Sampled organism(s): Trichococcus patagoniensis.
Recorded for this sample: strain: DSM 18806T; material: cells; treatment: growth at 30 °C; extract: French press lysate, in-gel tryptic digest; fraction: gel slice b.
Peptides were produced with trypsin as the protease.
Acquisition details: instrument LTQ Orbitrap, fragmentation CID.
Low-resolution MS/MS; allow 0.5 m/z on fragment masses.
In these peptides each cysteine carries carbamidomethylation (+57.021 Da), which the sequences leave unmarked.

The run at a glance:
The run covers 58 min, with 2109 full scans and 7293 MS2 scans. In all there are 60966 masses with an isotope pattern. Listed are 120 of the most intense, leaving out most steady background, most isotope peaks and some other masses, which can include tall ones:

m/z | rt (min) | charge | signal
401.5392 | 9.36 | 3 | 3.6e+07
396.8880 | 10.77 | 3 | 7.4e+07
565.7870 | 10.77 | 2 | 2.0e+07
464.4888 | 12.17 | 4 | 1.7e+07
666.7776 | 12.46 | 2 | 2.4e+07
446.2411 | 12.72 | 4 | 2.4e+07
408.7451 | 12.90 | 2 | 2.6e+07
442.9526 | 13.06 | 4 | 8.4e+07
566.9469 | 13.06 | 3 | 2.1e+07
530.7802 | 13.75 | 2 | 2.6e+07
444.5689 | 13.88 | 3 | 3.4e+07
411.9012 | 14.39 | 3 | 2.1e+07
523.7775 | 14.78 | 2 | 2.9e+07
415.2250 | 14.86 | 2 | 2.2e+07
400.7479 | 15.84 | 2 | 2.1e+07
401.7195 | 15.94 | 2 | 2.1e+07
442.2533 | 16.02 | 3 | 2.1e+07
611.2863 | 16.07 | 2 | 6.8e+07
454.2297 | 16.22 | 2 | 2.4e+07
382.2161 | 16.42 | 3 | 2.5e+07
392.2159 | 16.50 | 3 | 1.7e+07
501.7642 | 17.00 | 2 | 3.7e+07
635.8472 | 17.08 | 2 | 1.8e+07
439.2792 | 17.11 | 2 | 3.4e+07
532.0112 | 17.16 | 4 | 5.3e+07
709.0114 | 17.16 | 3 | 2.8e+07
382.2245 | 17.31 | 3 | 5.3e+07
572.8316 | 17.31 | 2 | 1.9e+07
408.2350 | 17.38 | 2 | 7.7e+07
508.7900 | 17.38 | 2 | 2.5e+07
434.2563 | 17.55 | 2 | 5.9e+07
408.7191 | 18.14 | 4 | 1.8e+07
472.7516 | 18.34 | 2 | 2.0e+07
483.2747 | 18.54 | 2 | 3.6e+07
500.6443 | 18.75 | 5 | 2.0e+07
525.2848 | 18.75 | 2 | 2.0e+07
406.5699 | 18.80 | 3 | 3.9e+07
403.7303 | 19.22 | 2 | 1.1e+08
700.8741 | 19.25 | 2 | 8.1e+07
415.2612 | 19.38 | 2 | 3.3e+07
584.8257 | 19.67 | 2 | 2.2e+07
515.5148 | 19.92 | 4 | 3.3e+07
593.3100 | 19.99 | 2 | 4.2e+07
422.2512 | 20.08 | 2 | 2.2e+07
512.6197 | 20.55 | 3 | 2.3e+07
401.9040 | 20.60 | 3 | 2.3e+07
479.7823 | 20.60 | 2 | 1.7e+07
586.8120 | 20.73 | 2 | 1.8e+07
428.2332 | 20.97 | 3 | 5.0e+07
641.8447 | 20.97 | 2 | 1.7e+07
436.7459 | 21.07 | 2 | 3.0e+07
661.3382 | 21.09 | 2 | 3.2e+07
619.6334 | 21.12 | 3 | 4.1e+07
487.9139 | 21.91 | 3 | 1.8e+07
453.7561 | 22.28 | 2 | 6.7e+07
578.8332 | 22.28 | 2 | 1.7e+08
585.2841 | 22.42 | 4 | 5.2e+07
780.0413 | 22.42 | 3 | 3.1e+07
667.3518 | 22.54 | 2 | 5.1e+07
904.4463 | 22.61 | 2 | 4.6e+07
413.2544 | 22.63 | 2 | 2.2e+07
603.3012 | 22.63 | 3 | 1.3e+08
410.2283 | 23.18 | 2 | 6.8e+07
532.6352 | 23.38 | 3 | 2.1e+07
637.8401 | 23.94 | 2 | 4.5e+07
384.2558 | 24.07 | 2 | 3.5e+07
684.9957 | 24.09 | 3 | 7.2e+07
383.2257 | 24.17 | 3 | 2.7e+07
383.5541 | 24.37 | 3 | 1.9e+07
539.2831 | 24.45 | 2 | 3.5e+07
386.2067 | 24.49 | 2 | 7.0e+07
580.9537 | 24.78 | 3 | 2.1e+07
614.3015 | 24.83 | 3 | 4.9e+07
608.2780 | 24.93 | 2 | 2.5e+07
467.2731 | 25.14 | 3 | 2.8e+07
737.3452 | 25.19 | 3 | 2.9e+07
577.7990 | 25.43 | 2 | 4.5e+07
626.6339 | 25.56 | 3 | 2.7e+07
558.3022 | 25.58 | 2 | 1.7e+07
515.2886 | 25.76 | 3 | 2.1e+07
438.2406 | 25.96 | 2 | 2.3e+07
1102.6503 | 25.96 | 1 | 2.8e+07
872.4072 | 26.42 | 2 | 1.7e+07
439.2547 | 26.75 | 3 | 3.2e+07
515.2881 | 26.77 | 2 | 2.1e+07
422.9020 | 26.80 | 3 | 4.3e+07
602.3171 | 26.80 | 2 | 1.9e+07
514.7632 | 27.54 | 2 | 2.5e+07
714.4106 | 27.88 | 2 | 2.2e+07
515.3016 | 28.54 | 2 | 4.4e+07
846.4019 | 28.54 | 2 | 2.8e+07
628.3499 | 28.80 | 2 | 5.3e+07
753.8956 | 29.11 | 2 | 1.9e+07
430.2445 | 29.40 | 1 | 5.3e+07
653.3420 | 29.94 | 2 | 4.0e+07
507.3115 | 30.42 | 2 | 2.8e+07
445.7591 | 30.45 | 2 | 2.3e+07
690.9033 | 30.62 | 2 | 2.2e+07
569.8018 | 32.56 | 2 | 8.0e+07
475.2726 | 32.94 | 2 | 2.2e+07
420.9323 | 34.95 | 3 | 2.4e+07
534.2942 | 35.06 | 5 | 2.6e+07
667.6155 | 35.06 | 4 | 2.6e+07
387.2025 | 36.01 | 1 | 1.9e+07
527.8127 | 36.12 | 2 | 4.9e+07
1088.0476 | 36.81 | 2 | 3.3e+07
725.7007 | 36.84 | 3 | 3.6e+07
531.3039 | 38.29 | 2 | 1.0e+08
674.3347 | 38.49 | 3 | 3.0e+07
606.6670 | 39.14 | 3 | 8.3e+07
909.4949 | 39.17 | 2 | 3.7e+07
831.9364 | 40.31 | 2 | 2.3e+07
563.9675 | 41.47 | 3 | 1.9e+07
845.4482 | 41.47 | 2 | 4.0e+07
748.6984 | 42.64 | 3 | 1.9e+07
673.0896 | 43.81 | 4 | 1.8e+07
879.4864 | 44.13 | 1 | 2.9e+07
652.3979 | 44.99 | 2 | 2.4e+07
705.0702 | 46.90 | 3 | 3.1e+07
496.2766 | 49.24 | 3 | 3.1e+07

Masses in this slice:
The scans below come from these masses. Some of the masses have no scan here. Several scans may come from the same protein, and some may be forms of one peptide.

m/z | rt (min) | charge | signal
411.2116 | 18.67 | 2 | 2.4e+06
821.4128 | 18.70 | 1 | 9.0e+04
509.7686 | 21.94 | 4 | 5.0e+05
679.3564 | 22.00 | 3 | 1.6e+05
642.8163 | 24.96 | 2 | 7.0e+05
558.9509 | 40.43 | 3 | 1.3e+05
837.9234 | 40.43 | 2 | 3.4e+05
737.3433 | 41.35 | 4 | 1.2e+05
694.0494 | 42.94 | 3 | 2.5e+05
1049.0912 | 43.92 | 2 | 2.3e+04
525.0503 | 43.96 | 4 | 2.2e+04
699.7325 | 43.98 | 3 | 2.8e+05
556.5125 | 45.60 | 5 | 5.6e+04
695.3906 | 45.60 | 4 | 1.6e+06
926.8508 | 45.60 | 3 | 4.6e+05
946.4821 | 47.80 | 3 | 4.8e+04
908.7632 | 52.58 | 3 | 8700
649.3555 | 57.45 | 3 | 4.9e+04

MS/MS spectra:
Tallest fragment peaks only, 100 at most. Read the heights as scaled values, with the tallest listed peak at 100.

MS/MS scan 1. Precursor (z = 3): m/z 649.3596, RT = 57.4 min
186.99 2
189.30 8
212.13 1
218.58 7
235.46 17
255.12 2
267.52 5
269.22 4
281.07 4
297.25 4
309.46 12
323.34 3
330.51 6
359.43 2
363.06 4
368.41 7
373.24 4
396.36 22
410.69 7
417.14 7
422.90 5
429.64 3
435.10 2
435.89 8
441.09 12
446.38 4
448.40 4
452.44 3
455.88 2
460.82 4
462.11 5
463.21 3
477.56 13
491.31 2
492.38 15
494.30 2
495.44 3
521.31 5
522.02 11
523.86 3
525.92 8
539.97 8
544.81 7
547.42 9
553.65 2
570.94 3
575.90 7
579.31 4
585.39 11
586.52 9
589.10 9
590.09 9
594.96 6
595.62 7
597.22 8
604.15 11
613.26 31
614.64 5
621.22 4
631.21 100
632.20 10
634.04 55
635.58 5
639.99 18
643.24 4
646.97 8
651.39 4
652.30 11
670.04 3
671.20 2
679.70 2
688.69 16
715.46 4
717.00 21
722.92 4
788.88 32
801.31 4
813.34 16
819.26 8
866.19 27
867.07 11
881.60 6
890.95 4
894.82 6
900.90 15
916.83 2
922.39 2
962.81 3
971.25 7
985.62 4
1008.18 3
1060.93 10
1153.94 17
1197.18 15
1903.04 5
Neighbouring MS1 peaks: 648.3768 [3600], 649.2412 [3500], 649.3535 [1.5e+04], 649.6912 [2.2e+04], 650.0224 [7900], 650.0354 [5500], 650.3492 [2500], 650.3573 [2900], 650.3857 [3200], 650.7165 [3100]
Top candidate: no peptide assigned

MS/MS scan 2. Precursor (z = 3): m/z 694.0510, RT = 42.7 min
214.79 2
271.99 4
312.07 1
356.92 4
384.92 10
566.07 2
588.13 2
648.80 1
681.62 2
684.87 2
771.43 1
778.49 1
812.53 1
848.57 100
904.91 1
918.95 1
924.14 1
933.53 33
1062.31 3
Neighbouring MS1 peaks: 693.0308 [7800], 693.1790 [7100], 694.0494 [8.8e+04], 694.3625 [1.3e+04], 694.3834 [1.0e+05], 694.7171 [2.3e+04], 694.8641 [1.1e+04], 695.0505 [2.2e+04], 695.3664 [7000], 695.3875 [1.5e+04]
Top candidate: DVGIPATISELGVKAEDIPR (fairly confident)
Ions assigned:
- a4, 356.92
- y3 or b4, 384.92
- y16++ or b17++, 848.57
- y18++, 933.53

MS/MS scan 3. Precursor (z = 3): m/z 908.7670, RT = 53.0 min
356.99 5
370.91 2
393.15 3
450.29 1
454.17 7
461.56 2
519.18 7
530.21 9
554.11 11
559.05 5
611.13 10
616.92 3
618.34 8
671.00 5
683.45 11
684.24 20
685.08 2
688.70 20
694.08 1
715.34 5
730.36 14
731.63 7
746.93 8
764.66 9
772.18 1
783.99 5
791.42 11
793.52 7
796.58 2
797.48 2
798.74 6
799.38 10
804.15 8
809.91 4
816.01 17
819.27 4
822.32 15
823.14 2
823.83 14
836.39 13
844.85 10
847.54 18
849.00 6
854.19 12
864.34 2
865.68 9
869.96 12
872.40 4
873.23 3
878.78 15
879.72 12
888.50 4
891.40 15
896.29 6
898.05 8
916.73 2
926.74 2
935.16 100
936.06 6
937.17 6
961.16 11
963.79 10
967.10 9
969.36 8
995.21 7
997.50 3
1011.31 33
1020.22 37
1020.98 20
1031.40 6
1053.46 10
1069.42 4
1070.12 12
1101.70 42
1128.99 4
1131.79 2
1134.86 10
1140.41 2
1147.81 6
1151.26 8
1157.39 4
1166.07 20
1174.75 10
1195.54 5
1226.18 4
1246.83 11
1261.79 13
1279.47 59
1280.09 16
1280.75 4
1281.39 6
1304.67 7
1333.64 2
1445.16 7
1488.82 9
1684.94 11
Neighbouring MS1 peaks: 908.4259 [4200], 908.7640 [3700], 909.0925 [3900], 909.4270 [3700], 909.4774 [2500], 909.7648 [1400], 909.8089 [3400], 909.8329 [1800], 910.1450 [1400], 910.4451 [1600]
Top candidate: DVCSPGNPRDTSIEDIIGLYQNLM[Oxidation] at M+1 (confident)
Ions assigned:
- b3-H2O, 356.99
- y3, 393.15
- b5, 559.05
- y5, 684.24
- y5 M+1, 685.08
- b7, 730.36
- b14++, 764.66
- a8, 799.38
- b15++, 822.32
- y7-H2O, 836.39
- y7, 854.19
- b16-H2O++, 869.96
- b16++, 878.78
- b17++, 935.16
- b18++, 963.79
- y17++, 997.50
- b19-H2O++, 1011.31
- b19++, 1020.22
- b20++, 1101.70
- b21++ or y21-H2O++, 1166.07
- y10, 1195.54
- b23++, 1279.47
- y23++, 1304.67

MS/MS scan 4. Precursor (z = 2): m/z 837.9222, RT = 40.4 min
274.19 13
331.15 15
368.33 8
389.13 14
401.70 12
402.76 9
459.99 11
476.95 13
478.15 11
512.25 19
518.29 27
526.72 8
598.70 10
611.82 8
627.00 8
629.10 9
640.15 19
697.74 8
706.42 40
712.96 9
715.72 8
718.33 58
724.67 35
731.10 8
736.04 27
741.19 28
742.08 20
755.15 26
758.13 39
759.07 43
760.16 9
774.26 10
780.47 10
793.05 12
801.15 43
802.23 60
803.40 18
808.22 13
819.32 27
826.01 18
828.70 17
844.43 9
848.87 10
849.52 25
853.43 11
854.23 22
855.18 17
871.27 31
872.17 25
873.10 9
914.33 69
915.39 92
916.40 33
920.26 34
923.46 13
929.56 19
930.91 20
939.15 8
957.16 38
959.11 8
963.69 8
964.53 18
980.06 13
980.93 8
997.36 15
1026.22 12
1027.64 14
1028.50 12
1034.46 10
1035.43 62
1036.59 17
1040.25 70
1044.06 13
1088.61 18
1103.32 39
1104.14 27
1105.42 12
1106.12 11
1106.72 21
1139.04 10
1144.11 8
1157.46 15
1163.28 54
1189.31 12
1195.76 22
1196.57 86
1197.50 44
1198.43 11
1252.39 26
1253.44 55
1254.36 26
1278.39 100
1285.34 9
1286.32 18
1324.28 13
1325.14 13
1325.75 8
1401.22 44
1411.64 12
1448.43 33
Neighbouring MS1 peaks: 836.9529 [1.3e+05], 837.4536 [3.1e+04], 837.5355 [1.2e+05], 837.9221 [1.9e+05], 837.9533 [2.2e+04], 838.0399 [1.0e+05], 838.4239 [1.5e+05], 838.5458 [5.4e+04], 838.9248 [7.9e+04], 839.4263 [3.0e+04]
Top candidate: ILGIDGADAMSIEDVR (confident)
Ions assigned:
- y2, 274.19
- y3, 389.13
- b5, 512.25
- y4 or y9++, 518.29
- b7, 640.15
- y14-H2O++, 715.72
- y6, 718.33
- y14++, 724.67
- b8, 755.15
- b9-H2O, 808.22
- parent-H2O++, 828.70
- y8, 920.26
- b10, 957.16
- y9, 1035.43
- y9 M+1, 1036.59
- b12, 1157.46
- y11, 1163.28
- y12, 1278.39
- b13, 1286.32
- y14, 1448.43

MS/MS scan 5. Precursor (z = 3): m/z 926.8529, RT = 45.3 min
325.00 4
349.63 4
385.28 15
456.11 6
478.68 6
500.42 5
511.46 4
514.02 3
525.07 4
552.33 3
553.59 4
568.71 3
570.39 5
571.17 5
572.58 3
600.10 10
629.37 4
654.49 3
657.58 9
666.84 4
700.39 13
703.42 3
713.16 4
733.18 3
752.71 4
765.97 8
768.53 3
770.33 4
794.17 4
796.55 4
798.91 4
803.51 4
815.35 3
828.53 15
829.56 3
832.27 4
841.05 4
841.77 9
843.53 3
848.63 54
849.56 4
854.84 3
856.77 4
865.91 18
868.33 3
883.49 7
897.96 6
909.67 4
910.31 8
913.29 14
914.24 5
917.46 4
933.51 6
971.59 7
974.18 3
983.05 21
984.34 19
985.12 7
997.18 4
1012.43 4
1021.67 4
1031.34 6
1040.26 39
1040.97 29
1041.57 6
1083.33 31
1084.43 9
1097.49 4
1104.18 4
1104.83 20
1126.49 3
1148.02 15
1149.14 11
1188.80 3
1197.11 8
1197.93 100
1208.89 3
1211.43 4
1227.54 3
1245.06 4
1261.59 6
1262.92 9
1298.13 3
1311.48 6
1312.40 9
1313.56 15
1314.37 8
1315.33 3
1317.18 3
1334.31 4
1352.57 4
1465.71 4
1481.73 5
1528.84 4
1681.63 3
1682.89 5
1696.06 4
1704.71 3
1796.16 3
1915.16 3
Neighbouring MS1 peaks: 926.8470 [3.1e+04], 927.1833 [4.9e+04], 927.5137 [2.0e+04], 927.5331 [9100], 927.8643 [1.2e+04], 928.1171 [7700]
Top candidate: AIADLSKDVGIPATISELGVKAEDIPR (confident)
Ions assigned:
- y3, 385.28
- b6, 571.17
- y5, 629.37
- y12++, 657.58
- y6, 700.39
- y22+++, 765.97
- y7, 828.53
- y7 M+1, 829.56
- b17++ or y24+++, 841.77
- y16++, 848.63
- b18++, 897.96
- b9, 913.29
- b9 M+1, 914.24
- y18++, 933.51
- y19++, 983.05
- y9, 984.34
- y20++, 1040.97
- b11, 1083.33
- b11 M+1, 1084.43
- y10, 1097.49
- y21++, 1104.83
- y22++, 1148.02
- b24++, 1197.93
- y12, 1313.56
- y12 M+1, 1314.37
- b14, 1352.57
- b15, 1465.71
- b17, 1681.63

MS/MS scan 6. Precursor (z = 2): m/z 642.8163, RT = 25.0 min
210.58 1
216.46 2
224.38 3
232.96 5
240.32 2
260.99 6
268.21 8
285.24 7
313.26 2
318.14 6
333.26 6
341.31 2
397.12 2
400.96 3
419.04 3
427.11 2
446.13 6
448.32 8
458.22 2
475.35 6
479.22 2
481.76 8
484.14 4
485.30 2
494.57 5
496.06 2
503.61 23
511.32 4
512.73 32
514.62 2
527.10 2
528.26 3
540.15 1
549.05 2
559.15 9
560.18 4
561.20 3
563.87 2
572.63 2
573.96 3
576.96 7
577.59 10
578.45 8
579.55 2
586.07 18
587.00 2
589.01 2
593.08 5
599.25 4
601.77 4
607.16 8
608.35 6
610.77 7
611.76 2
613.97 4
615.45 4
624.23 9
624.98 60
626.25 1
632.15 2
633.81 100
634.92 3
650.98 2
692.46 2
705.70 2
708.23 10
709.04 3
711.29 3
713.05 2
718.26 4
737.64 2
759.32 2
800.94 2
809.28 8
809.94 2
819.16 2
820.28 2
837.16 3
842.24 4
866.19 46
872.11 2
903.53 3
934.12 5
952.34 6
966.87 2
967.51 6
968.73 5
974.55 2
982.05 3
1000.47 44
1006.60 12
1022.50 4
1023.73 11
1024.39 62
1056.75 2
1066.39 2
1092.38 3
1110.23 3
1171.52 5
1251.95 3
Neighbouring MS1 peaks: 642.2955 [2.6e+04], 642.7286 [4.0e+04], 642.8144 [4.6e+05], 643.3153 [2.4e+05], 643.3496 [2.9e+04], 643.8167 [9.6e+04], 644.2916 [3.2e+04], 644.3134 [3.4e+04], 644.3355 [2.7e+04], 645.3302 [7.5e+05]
Top candidate: IFGTGTM[Oxidation]LDSAR (confident)
Ions assigned:
- b2, 260.99
- b3, 318.14
- y3, 333.26
- b4, 419.04
- b5-H2O, 458.22
- y10-H2O++, 503.61
- y10++, 512.73
- b6-H2O, 559.15
- b6-H2O M+1, 560.18
- y11++, 586.07
- parent-H2O++, 633.81
- y6, 708.23
- y6 M+1, 709.04
- y7, 809.28
- y8, 866.19
- b9, 952.34
- y9, 967.51
- y10, 1024.39
- b11-H2O, 1092.38
- y11, 1171.52

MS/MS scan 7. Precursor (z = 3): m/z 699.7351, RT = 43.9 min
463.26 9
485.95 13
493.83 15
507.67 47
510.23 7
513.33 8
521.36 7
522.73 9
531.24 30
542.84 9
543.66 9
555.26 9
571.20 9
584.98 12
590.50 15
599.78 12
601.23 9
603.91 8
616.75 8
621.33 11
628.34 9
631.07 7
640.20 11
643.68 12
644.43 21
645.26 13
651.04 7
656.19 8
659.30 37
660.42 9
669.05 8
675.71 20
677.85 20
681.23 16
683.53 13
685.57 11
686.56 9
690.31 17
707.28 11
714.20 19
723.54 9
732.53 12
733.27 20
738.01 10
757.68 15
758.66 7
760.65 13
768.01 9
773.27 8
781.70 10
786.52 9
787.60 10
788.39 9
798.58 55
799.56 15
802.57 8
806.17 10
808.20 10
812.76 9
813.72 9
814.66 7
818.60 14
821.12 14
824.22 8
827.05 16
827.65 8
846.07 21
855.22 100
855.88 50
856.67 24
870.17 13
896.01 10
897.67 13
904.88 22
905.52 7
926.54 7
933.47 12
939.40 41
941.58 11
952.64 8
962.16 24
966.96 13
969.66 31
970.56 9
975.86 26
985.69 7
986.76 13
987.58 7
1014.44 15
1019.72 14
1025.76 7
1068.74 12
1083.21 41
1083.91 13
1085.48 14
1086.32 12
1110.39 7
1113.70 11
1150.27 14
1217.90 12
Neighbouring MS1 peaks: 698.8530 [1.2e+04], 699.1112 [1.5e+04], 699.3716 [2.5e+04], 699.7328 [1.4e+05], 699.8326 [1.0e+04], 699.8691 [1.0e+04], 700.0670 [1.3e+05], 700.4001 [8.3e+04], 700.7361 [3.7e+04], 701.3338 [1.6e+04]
Compared with scan 5, this peptide measures about 681.35 Da lighter. The peaks in common include that scan's b11 and b18++. Shifted by that mass, divided by the ion's charge: that scan's y16++ to 507.67 (y10++ here).
Top candidate: AIADLSKDVGIPATISELGVK (fairly confident)
Ions assigned:
- y10++, 507.67
- b12++, 590.50
- b15++, 733.27
- y8, 846.07
- b18++, 897.67
- b19++, 926.54
- b20++, 975.86
- b11, 1083.21
- y11-NH3, 1110.39

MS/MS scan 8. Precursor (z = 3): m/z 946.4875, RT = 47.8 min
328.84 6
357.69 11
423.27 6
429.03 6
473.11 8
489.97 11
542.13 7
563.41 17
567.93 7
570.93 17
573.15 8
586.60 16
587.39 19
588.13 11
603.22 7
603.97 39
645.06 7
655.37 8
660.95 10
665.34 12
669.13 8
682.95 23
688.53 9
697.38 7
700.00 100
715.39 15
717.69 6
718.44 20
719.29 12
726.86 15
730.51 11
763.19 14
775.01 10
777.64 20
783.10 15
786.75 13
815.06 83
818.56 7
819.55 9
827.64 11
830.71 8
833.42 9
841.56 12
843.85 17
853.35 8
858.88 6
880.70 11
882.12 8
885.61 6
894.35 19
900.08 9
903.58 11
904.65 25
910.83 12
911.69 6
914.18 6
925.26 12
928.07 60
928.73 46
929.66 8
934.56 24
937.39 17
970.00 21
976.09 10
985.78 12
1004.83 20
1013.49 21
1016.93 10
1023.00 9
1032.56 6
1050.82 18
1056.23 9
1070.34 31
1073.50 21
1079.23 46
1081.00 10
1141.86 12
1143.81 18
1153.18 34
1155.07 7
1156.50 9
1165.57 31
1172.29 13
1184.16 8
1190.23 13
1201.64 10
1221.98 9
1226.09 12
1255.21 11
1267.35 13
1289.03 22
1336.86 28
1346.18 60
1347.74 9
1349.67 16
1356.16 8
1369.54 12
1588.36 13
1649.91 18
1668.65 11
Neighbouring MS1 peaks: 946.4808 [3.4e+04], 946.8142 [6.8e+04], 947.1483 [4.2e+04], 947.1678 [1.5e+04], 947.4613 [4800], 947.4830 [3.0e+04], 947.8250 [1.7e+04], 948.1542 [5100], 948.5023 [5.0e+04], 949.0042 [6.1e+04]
Top candidate: DGFGIKPLYYTTNTTDGSLLFGSEIK (fairly confident)
Ions assigned:
- b7-H2O, 697.38
- b7, 715.39
- b14++, 786.75
- b16-H2O++, 885.61
- b16++, 894.35
- b19++, 1023.00
- y10-H2O, 1032.56
- y10, 1050.82
- b20++, 1079.23
- b21++, 1153.18
- y11, 1165.57
- b25++, 1346.18

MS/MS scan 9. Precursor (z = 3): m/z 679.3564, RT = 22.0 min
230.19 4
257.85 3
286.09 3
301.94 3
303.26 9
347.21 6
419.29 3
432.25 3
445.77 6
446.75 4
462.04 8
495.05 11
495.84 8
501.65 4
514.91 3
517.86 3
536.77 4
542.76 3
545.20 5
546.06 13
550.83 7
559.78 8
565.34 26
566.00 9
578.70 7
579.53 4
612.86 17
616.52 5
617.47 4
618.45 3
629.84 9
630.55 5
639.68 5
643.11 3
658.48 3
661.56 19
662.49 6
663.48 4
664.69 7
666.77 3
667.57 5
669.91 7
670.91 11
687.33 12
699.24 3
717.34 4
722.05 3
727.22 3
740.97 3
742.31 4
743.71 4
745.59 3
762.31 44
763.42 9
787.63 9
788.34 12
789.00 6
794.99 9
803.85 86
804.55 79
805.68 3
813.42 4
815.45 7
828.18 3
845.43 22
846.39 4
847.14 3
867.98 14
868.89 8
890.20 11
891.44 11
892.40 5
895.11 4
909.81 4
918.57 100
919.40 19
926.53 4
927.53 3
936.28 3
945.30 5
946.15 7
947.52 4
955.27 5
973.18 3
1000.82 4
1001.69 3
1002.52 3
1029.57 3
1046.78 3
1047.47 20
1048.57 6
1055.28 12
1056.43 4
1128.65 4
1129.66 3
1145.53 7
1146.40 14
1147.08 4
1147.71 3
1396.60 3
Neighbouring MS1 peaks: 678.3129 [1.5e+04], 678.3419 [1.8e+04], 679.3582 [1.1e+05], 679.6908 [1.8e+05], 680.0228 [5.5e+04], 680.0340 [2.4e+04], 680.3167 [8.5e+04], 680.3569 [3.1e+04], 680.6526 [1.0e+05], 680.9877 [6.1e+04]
Top candidate: SITKPIYDEVKGQDDVTK (confident)
Ions assigned:
- y3, 347.21
- y9++, 495.05
- y10++, 559.78
- y16+++, 612.86
- y6-H2O, 687.33
- y7, 762.31
- y7 M+1, 763.42
- b14++, 788.34
- y14-H2O++, 794.99
- y14++, 803.85
- b15++, 845.43
- y15++, 867.98
- y8, 890.20
- y16++ or b8, 918.57
- b9, 1047.47
- b9 M+1, 1048.57
- b10, 1146.40
- y12, 1396.60

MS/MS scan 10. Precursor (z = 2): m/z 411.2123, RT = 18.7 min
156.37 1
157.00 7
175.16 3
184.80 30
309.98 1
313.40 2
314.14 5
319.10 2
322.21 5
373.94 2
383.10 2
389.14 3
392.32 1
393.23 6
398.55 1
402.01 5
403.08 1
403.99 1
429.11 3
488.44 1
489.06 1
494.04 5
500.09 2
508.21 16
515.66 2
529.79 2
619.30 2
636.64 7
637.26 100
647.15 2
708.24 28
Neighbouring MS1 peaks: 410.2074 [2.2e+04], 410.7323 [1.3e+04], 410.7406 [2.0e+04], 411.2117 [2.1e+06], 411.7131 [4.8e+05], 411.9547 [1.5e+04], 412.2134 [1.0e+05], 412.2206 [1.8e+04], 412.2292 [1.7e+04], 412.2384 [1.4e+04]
Top candidate: IAEDAFR (confident)
Ions assigned:
- y1, 175.16
- b2, 184.80
- b3, 314.14
- y2, 322.21
- y3, 393.23
- b4, 429.11
- y4, 508.21
- y5, 637.26
- y6, 708.24

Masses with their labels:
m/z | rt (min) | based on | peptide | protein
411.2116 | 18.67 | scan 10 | IAEDAFR | Lactaldehyde reductase (A0A2T5IK45)
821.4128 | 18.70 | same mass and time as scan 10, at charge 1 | IAEDAFR | Lactaldehyde reductase (A0A2T5IK45)
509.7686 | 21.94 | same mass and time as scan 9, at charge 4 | SITKPIYDEVKGQDDVTK | asparagine synthase (glutamine-hydrolyzing) (A0A2T5IMF6)
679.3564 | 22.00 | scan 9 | SITKPIYDEVKGQDDVTK | asparagine synthase (glutamine-hydrolyzing) (A0A2T5IMF6)
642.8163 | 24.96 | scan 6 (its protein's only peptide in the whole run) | IFGTGTM[Oxidation]LDSAR | L-lactate dehydrogenase (A0A2T5INU9) (rests on one peptide)
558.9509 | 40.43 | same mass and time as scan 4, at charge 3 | ILGIDGADAMSIEDVR | Lactaldehyde reductase (A0A2T5IK45)
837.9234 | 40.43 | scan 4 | ILGIDGADAMSIEDVR | Lactaldehyde reductase (A0A2T5IK45)
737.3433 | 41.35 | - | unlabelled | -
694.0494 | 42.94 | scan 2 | DVGIPATISELGVKAEDIPR | Lactaldehyde reductase (A0A2T5IK45)
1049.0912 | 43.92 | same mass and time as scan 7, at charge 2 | AIADLSKDVGIPATISELGVK | Lactaldehyde reductase (A0A2T5IK45)
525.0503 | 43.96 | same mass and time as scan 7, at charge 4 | AIADLSKDVGIPATISELGVK | Lactaldehyde reductase (A0A2T5IK45)
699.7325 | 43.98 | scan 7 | AIADLSKDVGIPATISELGVK | Lactaldehyde reductase (A0A2T5IK45)
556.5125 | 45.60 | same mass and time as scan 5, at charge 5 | AIADLSKDVGIPATISELGVKAEDIPR | Lactaldehyde reductase (A0A2T5IK45)
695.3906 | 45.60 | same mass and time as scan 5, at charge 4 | AIADLSKDVGIPATISELGVKAEDIPR | Lactaldehyde reductase (A0A2T5IK45)
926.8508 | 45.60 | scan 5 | AIADLSKDVGIPATISELGVKAEDIPR | Lactaldehyde reductase (A0A2T5IK45)
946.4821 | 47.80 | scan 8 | DGFGIKPLYYTTNTTDGSLLFGSEIK | asparagine synthase (glutamine-hydrolyzing) (A0A2T5IMF6)
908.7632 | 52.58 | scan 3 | DVCSPGNPRDTSIEDIIGLYQNLM[Oxidation] at M+1 | Lactaldehyde reductase (A0A2T5IK45)
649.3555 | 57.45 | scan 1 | unlabelled | -

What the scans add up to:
- Scans 2, 3, 4, 5, 7 and 10: 6 peptides of Lactaldehyde reductase (C8U37_110110, A0A2T5IK45). These scans cover residues 305-320 and 326-383 of its 383 residues.
- Scans 8 and 9: 2 peptides of asparagine synthase (glutamine-hydrolyzing) (C8U37_106129, A0A2T5IMF6). These scans cover residues 140-165 and 448-465 of its 625 residues.